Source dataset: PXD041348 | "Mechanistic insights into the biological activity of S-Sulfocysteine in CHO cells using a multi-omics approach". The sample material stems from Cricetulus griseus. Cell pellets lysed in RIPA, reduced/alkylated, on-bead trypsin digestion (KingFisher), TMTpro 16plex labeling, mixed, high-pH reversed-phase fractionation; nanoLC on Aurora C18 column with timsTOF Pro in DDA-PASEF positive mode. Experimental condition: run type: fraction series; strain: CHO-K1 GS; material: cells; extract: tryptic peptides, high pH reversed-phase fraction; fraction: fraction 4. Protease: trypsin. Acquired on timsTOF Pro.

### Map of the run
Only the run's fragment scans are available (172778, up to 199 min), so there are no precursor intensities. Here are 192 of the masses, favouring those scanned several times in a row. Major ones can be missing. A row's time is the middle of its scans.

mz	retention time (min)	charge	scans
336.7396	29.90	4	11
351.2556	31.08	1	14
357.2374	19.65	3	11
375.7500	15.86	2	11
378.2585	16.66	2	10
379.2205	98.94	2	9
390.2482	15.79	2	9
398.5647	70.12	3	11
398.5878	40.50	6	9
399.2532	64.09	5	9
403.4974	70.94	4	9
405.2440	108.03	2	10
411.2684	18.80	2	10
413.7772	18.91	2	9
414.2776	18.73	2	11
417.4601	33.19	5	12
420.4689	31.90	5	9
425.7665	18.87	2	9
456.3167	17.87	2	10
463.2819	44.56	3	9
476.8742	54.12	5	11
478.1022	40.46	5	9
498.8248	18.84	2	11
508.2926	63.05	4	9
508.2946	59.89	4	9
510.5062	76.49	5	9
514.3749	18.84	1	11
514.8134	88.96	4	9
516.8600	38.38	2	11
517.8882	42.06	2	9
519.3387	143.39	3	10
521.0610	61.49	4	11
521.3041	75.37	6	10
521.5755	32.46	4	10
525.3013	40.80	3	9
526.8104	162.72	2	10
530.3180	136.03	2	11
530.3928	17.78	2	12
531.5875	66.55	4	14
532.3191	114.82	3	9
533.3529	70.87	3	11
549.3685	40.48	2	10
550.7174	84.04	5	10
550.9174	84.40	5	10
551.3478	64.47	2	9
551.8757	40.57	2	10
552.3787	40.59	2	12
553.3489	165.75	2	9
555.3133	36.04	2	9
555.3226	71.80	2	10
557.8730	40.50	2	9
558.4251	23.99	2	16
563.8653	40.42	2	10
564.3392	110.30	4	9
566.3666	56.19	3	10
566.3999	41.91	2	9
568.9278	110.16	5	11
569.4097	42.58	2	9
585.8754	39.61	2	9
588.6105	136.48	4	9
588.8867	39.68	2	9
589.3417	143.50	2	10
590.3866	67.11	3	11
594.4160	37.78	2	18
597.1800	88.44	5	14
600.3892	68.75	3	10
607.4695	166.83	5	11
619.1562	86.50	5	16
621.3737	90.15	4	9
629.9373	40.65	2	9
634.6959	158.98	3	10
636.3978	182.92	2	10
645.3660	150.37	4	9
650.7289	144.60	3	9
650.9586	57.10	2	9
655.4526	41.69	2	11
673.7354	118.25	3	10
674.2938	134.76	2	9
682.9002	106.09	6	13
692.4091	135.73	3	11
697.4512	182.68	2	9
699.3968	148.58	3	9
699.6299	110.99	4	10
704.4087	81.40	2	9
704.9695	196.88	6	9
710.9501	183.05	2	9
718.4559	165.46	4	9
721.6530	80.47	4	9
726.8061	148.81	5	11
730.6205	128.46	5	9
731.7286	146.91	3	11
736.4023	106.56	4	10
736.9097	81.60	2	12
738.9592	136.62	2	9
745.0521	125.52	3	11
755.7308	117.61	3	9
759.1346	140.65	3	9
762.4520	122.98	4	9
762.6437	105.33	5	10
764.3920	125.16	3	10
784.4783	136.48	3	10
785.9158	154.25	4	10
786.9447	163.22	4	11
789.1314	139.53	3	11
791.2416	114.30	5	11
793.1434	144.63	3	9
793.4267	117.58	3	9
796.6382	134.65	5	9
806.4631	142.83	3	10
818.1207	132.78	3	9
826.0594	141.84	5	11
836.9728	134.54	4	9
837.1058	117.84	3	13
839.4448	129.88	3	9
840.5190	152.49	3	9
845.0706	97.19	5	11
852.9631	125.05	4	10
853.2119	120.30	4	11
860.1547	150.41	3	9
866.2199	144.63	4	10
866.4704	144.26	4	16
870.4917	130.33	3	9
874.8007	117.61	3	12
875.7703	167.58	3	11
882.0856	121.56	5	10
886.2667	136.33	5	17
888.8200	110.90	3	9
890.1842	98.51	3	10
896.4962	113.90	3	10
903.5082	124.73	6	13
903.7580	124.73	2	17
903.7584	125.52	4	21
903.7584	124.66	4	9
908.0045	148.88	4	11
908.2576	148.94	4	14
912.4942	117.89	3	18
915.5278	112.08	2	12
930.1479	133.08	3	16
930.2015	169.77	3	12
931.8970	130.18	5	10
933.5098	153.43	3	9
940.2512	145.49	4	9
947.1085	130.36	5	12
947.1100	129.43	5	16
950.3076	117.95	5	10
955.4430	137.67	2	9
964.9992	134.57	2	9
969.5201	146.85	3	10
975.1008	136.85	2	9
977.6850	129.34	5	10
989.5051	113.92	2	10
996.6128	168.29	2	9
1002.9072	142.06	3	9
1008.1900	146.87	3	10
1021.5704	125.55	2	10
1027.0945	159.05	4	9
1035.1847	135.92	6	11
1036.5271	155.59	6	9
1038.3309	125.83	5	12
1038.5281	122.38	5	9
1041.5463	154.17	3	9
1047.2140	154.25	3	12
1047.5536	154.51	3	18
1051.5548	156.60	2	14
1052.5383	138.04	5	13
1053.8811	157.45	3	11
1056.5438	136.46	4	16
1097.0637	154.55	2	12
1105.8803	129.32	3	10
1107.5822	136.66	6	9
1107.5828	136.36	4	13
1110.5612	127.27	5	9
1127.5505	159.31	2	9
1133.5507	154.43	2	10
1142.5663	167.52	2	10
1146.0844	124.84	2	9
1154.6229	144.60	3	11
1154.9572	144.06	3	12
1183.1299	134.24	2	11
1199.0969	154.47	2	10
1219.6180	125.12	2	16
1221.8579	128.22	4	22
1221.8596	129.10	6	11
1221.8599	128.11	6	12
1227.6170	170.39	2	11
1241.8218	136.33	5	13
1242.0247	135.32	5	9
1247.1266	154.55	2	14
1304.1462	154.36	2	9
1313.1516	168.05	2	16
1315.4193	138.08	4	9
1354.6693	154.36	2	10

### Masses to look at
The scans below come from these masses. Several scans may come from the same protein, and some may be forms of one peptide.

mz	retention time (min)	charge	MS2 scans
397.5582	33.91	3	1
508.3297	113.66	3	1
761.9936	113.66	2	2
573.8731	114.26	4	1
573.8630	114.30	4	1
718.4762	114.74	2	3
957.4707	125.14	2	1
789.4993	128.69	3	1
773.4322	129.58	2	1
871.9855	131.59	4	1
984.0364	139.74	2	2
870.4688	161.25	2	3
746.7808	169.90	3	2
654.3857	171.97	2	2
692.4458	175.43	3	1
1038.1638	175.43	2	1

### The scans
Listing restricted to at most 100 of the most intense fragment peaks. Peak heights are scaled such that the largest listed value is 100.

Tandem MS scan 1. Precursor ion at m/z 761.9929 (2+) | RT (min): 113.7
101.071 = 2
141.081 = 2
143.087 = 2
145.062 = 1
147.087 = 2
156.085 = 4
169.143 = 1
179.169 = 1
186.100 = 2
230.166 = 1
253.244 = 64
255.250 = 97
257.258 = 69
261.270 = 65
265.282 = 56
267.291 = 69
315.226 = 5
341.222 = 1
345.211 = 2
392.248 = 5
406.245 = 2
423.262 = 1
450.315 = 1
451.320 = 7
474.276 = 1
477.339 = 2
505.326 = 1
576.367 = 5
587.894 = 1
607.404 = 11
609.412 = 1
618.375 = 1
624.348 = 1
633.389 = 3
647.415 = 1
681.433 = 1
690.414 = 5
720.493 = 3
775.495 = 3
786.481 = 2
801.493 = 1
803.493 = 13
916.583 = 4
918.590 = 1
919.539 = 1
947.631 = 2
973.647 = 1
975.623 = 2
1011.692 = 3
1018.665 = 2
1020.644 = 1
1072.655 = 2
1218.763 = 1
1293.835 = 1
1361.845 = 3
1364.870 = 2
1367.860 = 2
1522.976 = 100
Annotation:
451.32: y1
607.40: y3
720.49: y4
947.63: y7
1018.67: y8
392.25: b1
505.33: b2
576.37: b3
633.39: b4
690.41: b5
803.49: b6
916.58: b7
1072.66: b9
477.34: a2
775.50: a6
1522.98: p
Proposed sequence: (+304.21)-SLAGGIIGVK(+304.21), 90%
Protein: Heterogeneous nuclear ribonucleoprotein K (I79_020709, G3IAS8)

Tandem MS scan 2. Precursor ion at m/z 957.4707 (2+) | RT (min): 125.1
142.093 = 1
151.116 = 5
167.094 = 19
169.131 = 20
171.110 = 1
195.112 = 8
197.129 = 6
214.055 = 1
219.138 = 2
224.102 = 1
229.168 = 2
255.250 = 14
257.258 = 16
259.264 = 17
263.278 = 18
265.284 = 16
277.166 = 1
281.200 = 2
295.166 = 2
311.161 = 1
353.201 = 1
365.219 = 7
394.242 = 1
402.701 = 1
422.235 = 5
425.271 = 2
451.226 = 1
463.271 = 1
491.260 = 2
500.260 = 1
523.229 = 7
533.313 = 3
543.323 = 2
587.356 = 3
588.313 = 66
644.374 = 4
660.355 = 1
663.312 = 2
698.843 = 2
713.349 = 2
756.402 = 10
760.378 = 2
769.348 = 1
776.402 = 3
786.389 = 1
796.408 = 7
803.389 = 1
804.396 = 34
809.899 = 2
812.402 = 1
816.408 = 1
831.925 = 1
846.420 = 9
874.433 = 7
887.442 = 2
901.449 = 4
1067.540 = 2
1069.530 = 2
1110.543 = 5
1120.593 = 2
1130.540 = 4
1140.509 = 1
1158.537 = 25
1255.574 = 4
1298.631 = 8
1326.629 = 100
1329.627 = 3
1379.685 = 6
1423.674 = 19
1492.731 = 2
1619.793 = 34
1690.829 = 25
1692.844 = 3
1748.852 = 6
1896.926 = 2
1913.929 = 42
Annotation: -
Proposed sequence: no confident match

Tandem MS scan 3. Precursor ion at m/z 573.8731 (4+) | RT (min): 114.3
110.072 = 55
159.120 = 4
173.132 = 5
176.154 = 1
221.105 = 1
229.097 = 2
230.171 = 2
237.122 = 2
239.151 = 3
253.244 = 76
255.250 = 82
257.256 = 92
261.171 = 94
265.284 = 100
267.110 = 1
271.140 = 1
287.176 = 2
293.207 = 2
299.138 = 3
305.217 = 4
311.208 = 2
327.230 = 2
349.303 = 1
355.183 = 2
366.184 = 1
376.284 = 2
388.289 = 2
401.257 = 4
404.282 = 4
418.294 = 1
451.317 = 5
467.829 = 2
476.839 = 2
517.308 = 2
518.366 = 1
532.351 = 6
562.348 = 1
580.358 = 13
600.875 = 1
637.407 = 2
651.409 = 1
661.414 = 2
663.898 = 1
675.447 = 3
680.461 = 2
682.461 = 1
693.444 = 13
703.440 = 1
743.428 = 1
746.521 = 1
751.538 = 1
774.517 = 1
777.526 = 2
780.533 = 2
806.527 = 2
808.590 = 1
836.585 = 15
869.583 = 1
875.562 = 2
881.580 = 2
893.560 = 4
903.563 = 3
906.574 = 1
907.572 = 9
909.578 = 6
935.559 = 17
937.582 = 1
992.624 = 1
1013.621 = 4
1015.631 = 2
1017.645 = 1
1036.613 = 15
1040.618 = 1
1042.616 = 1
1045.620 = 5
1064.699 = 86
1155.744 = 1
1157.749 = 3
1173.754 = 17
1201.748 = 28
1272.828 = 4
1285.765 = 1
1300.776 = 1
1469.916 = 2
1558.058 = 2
Annotation:
451.32: y1
580.36: y2
693.44: y3
806.53: y4
893.56: y5
992.62: y6
404.28: b1
836.59: b2
1064.70: b4
1201.75: b5
401.26: b5^3
562.35: y2-H2O
875.56: y5-H2O
1469.92: b8-NH3
376.28: a1
808.59: a2
1173.75: a5
661.41: internal-K(+304.21)VE
110.07: imm. H
Proposed sequence: (+304.21)-VK(+304.21)VEHVVSILEK(+304.21), 90%
Protein: UDP-glucose:glycoprotein glucosyltransferase 1 (Uggt1, A0A9J7EYJ7)

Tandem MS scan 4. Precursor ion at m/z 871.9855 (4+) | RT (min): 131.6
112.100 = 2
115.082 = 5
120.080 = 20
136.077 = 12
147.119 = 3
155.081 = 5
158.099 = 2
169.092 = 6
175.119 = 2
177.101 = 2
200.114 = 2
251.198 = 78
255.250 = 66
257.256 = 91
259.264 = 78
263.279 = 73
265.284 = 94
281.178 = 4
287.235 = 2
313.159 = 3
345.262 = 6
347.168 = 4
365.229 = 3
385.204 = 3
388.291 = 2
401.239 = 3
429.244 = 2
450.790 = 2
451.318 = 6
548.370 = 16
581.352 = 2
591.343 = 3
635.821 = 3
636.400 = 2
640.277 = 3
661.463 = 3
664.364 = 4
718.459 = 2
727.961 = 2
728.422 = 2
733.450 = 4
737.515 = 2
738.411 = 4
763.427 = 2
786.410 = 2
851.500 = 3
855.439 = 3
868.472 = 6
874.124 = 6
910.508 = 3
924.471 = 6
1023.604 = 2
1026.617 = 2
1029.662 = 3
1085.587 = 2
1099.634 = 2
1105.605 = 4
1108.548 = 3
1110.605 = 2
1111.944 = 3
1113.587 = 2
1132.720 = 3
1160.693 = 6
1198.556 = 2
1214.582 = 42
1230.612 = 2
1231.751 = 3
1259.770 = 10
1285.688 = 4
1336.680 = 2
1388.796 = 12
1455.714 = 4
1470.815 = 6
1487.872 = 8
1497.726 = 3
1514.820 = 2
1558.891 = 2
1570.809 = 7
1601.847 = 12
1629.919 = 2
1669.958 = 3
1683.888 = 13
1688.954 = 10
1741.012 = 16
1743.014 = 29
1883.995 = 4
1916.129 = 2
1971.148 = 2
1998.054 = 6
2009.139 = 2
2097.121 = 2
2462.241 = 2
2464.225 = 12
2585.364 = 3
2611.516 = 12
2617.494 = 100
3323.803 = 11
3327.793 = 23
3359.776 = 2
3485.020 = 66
Annotation:
451.32: y1
1285.69: y8
1570.81: y11
1683.89: y12
1884.00: y14
1998.05: y15
2097.12: y16
1113.59: y17^2
2585.36: y20
737.52: b1
450.79: b2^2
1160.69: b4
1259.77: b5
1388.80: b6
1487.87: b7
1688.95: b9
1110.61: y6-NH3
136.08: imm. Y
Proposed sequence: (+304.21)-K(+304.21)YPYVEVNSILGIDSAYDQNRK(+304.21), 90%
Protein: UDP-glucose:glycoprotein glucosyltransferase 1 (Uggt1, A0A9J7EYJ7)

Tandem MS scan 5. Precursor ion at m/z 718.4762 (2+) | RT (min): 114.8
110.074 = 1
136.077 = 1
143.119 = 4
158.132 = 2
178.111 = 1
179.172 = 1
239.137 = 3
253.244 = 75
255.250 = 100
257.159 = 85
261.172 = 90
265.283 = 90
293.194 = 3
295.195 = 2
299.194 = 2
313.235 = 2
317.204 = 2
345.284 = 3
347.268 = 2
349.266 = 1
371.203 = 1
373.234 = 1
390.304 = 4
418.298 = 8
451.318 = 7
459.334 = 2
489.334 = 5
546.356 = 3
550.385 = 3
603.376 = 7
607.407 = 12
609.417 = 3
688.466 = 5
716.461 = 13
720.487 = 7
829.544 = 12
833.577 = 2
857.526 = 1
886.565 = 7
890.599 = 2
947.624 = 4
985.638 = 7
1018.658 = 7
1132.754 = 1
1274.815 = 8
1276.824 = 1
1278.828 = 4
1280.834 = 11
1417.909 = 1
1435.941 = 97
Compared with scan 1, this peptide measures about 87.03 Da lighter. Recurring here: scan 1's y1, y3, y4, y7 and y8. Shifted by that mass: scan 1's b2 to 418.30 (b1 here), b3 to 489.33 (b2 here), b4 to 546.36 (b3 here), b5 to 603.38 (b4 here), b6 to 716.46 (b5 here).
Annotation:
451.32: y1
550.39: y2
607.41: y3
720.49: y4
833.58: y5
890.60: y6
947.62: y7
1018.66: y8
418.30: b1
489.33: b2
546.36: b3
603.38: b4
716.46: b5
829.54: b6
886.57: b7
985.64: b8
390.30: a1
688.47: a5
1435.94: p
Proposed sequence: (+304.21)-LAGGIIGVK(+304.21), 99%
Protein: Heterogeneous nuclear ribonucleoprotein K (I79_020709, G3IAS8)

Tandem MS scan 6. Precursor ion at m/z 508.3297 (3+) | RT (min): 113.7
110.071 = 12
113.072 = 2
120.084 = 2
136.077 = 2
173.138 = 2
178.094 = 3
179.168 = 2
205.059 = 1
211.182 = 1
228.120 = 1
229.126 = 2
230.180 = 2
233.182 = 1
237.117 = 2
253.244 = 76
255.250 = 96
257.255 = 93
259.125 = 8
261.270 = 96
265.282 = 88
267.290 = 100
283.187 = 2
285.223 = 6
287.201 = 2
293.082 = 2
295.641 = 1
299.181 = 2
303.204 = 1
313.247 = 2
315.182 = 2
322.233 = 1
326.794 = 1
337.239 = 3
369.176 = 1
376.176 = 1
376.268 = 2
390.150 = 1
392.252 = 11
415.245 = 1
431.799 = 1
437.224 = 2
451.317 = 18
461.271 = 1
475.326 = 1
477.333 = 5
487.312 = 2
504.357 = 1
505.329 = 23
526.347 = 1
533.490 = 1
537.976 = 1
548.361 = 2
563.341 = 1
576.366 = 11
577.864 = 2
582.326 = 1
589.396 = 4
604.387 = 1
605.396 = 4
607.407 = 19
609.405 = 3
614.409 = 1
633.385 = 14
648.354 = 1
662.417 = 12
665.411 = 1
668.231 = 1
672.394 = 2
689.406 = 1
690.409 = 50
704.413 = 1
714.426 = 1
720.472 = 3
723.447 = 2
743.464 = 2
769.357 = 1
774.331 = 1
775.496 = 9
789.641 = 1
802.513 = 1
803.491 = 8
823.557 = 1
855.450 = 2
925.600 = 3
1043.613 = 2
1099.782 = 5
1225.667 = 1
The same neutral mass as scan 1, in a different charge state and at about the same time. Recurring here: that scan's b2, b3, b4, b5, b6, y1 and y3.
Annotation:
451.32: y1
607.41: y3
505.33: b2
576.37: b3
633.39: b4
690.41: b5
803.49: b6
589.40: y3-H2O
672.39: b5-H2O
477.33: a2
605.40: a4
662.42: a5
775.50: a6
Proposed sequence: (+304.21)-SLAGGIIGVK(+304.21), 99%
Protein: Heterogeneous nuclear ribonucleoprotein K (I79_020709, G3IAS8)

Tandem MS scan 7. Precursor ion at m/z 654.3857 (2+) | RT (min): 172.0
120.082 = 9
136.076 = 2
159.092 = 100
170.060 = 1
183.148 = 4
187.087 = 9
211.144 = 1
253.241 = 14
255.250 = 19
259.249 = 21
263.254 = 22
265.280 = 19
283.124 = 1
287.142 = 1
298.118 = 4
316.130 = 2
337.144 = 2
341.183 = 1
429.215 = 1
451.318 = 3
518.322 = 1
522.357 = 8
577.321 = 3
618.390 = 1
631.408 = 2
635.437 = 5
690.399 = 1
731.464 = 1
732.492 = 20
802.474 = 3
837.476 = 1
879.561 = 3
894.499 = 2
Annotation:
451.32: y1
522.36: y2
635.44: y3
732.49: y4
879.56: y5
316.13: b2
429.22: b3
298.12: b2-H2O
183.15: internal-PL-CO
211.14: internal-PL
120.08: imm. F
159.09: imm. W
Proposed sequence: (+42.01)-SWLFPLAK(+304.21), 99%
Protein: Vacuolar protein sorting-associated protein 37A (Vps37a, A0A8C2LVU6)

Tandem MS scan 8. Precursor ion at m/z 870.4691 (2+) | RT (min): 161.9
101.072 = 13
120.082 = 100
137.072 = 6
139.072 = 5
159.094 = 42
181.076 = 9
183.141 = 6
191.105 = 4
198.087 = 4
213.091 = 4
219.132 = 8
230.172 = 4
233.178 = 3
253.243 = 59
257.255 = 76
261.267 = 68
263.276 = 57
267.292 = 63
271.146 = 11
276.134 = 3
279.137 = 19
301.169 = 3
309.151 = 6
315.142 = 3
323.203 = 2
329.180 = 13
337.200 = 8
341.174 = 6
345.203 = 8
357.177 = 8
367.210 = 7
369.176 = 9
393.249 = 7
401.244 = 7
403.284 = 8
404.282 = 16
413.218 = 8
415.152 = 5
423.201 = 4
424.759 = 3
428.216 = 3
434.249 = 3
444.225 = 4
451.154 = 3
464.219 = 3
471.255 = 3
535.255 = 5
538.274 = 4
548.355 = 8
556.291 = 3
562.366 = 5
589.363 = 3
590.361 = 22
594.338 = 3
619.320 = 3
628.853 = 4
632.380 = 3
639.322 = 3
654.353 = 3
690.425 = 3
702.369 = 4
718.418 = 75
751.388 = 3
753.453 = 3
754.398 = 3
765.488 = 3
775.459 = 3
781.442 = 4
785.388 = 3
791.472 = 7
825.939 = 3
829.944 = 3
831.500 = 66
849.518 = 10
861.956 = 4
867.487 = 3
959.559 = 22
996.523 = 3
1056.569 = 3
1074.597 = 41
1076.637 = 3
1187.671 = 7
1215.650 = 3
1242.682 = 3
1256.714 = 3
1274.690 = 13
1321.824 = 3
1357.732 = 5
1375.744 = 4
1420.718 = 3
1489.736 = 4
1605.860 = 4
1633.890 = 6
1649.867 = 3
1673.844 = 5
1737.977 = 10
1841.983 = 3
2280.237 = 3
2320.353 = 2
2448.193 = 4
Annotation:
191.11: y2
404.28: b1
590.36: b2
718.42: b3
831.50: b4
959.56: b5
1074.60: b6
1187.67: b7
1274.69: b8
535.26: y5-H2O
1056.57: b6-H2O
562.37: a2
690.43: a3
861.96: p-NH3^2
357.18: internal-LQD
101.07: imm. Q
120.08: imm. F
159.09: imm. W
Proposed sequence: (+304.21)-VWQLQDLSFQTA, 99%
Protein: UDP-glucose:glycoprotein glucosyltransferase 1 (Uggt1, A0A9J7EYJ7)

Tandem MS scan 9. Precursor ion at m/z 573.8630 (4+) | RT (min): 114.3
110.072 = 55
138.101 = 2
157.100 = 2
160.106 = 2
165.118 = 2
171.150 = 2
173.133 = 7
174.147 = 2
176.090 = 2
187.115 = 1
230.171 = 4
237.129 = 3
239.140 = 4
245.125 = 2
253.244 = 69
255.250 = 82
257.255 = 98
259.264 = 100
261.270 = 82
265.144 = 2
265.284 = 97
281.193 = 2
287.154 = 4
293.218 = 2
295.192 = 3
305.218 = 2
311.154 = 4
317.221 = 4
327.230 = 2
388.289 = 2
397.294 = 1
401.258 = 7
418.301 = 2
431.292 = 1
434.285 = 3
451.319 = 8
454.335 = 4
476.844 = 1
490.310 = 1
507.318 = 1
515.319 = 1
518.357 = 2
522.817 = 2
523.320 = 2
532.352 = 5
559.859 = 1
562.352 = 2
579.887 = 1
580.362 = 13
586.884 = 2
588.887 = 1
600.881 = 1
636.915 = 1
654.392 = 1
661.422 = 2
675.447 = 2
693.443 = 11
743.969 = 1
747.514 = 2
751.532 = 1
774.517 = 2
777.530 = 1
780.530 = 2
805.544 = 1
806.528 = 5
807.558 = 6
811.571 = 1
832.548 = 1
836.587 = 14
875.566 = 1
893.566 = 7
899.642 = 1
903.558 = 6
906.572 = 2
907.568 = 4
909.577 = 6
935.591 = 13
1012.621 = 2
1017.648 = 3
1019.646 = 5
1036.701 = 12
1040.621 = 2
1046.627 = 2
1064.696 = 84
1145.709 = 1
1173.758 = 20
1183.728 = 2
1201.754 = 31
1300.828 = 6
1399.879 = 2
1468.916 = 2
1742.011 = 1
The same precursor as scan 3 and at about the same time. Shared peaks include that scan's b4, b5, b5^3, y1, y2, y3, y4 and y5.
Annotation:
451.32: y1
580.36: y2
693.44: y3
806.53: y4
893.57: y5
836.59: b2
1064.70: b4
1201.75: b5
401.26: b5^3
1300.83: b6
434.29: b6^3
1399.88: b7
743.97: b8^2
562.35: y2-H2O
675.45: y3-H2O
875.57: y5-H2O
1183.73: b5-H2O
1468.92: b8-H2O
1036.70: a4
1173.76: a5
661.42: internal-K(+304.21)VE
110.07: imm. H
Proposed sequence: (+304.21)-VK(+304.21)VEHVVSILEK(+304.21), 99%
Protein: UDP-glucose:glycoprotein glucosyltransferase 1 (Uggt1, A0A9J7EYJ7)

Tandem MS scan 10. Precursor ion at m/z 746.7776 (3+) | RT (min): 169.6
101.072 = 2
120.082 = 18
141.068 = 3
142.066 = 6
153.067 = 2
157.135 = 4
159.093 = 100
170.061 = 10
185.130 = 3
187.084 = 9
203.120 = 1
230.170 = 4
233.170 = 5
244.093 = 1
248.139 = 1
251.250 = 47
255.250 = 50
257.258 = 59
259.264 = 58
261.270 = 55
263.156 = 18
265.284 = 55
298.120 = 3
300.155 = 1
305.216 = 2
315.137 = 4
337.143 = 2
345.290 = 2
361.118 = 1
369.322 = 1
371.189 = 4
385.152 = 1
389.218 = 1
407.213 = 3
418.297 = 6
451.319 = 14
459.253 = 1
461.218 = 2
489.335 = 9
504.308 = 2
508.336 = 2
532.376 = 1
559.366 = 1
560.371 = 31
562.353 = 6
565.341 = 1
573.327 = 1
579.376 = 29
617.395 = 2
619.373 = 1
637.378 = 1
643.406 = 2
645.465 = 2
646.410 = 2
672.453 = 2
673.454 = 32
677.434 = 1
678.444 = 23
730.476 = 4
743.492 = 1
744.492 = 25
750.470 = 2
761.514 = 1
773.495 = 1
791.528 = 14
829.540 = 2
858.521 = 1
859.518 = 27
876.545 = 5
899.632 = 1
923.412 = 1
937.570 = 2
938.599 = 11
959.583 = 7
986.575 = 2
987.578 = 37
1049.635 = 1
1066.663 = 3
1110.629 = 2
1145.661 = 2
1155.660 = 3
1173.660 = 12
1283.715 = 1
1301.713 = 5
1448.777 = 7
Annotation:
451.32: y1
508.34: y2
637.38: y3
750.47: y4
504.31: b2
617.40: b3
730.48: b4
829.54: b5
619.37: y3-H2O
101.07: imm. Q
159.09: imm. W
305.22: cleaved tag
Proposed sequence: (+304.21)-AQILVADTWSVLEGK(+304.21), 60%
Protein: Heterogeneous nuclear ribonucleoprotein K (I79_020709, G3IAS8), if the peptide is right
Probable co-eluting peptide: (+304.21)-LAALADQWQFLVQK(+304.21)/3 at m/z 747.11, with b2 489.34, b3 560.37, y2 579.38, b4 673.45, y3 678.44, b5 744.49, y4 791.53, b6 859.52, y5 938.60, b7 987.58, b8 1173.66, b9 1301.71, b10 1448.78

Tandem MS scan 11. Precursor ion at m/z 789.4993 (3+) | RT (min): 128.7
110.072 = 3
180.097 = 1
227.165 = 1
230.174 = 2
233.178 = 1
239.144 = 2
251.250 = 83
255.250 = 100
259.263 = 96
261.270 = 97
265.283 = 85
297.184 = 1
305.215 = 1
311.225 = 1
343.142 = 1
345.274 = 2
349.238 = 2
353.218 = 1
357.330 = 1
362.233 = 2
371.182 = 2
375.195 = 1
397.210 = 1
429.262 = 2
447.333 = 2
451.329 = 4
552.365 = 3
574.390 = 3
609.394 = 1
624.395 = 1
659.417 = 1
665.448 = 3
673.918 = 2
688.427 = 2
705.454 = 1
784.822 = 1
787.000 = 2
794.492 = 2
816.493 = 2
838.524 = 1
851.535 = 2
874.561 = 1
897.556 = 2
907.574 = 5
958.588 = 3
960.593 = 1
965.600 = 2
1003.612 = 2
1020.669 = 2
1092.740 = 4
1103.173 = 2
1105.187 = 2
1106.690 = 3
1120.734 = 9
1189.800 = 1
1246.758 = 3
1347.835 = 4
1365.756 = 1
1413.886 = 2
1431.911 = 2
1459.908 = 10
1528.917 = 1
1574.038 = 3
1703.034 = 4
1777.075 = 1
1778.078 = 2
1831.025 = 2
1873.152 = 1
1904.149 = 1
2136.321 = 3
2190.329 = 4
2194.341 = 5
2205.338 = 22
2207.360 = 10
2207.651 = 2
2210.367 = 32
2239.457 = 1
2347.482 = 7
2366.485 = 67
Annotation:
552.37: y2
665.45: y3
794.49: y4
907.57: y5
1020.67: y6
1246.76: y8
362.23: b1
574.39: b3
688.43: b4
1120.73: b5
609.39: b6^2
673.92: b7^2
1459.91: b8
787.00: b9^2
851.54: b10^2
958.59: b12^2
1092.74: a5
1431.91: a8
2366.49: p
305.22: cleaved tag
Proposed sequence: (+304.21)-GLVNK(+304.21)PELLELTK(+304.21), 90%
Protein: Arpin (LOC100753100, A0A8C2MW47)

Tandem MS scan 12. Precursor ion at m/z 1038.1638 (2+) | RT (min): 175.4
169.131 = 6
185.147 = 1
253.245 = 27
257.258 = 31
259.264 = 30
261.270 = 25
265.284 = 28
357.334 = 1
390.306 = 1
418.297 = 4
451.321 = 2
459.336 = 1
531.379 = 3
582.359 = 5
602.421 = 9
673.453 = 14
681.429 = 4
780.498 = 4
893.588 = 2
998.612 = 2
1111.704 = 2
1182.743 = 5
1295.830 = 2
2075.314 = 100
Annotation:
451.32: y1
582.36: y2
681.43: y3
780.50: y4
893.59: y5
418.30: b1
531.38: b2
602.42: b3
673.45: b4
998.61: b7
1111.70: b8
1182.74: b9
1295.83: b10
390.31: a1
2075.31: p
Proposed sequence: (+304.21)-ILAAPVELALVVMK(+304.21), 99%
Protein: UDP-glucose:glycoprotein glucosyltransferase 1 (Uggt1, A0A9J7EYJ7)

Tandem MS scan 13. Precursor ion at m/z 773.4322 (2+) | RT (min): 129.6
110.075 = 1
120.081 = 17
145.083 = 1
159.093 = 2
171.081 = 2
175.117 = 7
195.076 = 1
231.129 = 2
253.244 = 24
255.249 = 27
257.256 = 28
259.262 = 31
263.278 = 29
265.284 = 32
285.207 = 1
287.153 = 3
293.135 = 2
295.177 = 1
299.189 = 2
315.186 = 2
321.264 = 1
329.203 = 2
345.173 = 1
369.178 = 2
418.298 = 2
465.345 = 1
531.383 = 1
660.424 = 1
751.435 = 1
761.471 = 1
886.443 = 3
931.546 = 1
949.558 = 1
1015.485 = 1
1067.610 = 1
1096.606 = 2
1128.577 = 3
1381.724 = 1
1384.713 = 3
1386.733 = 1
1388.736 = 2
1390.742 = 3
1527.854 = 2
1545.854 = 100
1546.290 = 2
Annotation:
175.12: y1
886.44: y7
1015.49: y8
1128.58: y9
418.30: b1
531.38: b2
660.42: b3
761.47: b4
949.56: b6
931.55: b6-H2O
1545.85: p
120.08: imm. F
Proposed sequence: (+304.21)-ILETTSFFQR, 90%
Protein: UDP-glucose:glycoprotein glucosyltransferase 1 (Uggt1, A0A9J7EYJ7)

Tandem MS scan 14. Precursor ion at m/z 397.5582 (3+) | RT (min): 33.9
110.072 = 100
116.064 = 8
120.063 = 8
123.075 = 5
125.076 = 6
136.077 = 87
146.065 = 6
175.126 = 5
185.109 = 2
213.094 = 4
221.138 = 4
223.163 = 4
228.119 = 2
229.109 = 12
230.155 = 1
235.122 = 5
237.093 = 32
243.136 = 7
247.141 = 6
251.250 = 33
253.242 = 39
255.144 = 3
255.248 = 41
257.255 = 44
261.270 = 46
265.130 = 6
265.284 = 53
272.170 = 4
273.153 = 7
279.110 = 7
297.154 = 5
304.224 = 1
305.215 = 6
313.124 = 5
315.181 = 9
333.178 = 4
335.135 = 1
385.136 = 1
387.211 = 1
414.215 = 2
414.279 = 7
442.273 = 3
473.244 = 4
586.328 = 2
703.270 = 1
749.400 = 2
Annotation:
272.17: y2
473.24: y4
586.33: y5
442.27: b1
255.14: y2-NH3
228.12: y4-H2O^2
414.28: a1
110.07: imm. H
136.08: imm. Y
305.22: cleaved tag
Proposed sequence: (+304.21)-HYISNPR, 90%
Protein: UDP-glucose:glycoprotein glucosyltransferase 1 (Uggt1, A0A9J7EYJ7)

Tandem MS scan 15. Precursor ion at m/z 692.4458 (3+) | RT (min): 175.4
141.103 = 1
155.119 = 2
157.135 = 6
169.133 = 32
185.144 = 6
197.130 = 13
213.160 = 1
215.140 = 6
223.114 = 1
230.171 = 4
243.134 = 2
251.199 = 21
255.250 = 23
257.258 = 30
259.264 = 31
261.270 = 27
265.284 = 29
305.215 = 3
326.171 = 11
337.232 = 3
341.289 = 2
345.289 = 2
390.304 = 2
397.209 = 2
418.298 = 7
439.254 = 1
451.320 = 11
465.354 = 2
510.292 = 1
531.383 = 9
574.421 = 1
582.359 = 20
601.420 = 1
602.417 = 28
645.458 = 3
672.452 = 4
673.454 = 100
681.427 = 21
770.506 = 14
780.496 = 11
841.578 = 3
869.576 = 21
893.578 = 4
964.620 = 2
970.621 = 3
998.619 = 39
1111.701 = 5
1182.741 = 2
The same neutral mass as scan 12, at another charge and at about the same time. Shared peaks include that scan's b7, b8, b9, y1, y2, y3, y4 and y5.
Annotation:
451.32: y1
582.36: y2
681.43: y3
780.50: y4
893.58: y5
964.62: y6
418.30: b1
531.38: b2
602.42: b3
673.45: b4
770.51: b5
869.58: b6
998.62: b7
1111.70: b8
1182.74: b9
390.30: a1
574.42: a3
645.46: a4
841.58: a6
970.62: a7
169.13: internal-PV-CO
197.13: internal-PV
213.16: internal-LV
215.14: internal-EL-CO
243.13: internal-EL
326.17: internal-PVE
397.21: internal-APVE
439.25: internal-PVEL
510.29: internal-PVELA
305.22: cleaved tag
Proposed sequence: (+304.21)-ILAAPVELALVVMK(+304.21), 99%
Protein: UDP-glucose:glycoprotein glucosyltransferase 1 (Uggt1, A0A9J7EYJ7)

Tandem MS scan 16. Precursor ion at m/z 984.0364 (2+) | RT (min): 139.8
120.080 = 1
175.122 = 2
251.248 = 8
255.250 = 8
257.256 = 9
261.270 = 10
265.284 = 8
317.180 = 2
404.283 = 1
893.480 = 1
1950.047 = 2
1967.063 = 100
Annotation:
175.12: y1
893.48: y8
404.28: b1
1967.06: p
120.08: imm. F
Proposed sequence: (+304.21)-VWQLQDLSFQTAAR, 60%
Protein: UDP-glucose:glycoprotein glucosyltransferase 1 (Uggt1, A0A9J7EYJ7), if the peptide is right

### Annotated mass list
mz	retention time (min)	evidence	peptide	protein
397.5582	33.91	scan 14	(+304.21)-HYISNPR	Uggt1
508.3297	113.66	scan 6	(+304.21)-SLAGGIIGVK(+304.21)	Heterogeneous nuclear ribonucleoprotein K (G3IAS8)
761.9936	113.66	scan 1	(+304.21)-SLAGGIIGVK(+304.21)	Heterogeneous nuclear ribonucleoprotein K (G3IAS8)
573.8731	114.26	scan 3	(+304.21)-VK(+304.21)VEHVVSILEK(+304.21)	Uggt1
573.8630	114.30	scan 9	(+304.21)-VK(+304.21)VEHVVSILEK(+304.21)	Uggt1
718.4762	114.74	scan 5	(+304.21)-LAGGIIGVK(+304.21)	Heterogeneous nuclear ribonucleoprotein K (G3IAS8)
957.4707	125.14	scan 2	unknown	-
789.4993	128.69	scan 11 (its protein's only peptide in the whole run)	(+304.21)-GLVNK(+304.21)PELLELTK(+304.21)	Arpin (A0A8C2MW47) (rests on one peptide)
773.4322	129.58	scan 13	(+304.21)-ILETTSFFQR	Uggt1
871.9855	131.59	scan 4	(+304.21)-K(+304.21)YPYVEVNSILGIDSAYDQNRK(+304.21)	Uggt1
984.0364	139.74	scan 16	(+304.21)-VWQLQDLSFQTAAR (uncertain)	Uggt1, if the peptide is right
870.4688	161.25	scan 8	(+304.21)-VWQLQDLSFQTA	Uggt1
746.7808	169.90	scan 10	(+304.21)-AQILVADTWSVLEGK(+304.21) (uncertain)	Heterogeneous nuclear ribonucleoprotein K (G3IAS8), if the peptide is right
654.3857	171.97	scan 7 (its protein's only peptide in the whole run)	(+42.01)-SWLFPLAK(+304.21)	Vps37a (rests on one peptide)
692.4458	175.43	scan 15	(+304.21)-ILAAPVELALVVMK(+304.21)	Uggt1
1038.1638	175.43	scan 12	(+304.21)-ILAAPVELALVVMK(+304.21)	Uggt1

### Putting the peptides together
- Scans 1, 5 and 6: 2 peptides of Heterogeneous nuclear ribonucleoprotein K (I79_020709, G3IAS8). These scans cover residues 91-100 of its 1648 residues. Scan 10 may belong here too.
- Scans 3, 4, 8, 9, 12, 13, 14 and 15: 6 peptides of UDP-glucose:glycoprotein glucosyltransferase 1 (Uggt1, A0A9J7EYJ7). These scans cover residues 239-245, 330-341, 344-357, 594-627 and 669-678 of its 1555 residues. Scan 16 may belong here too.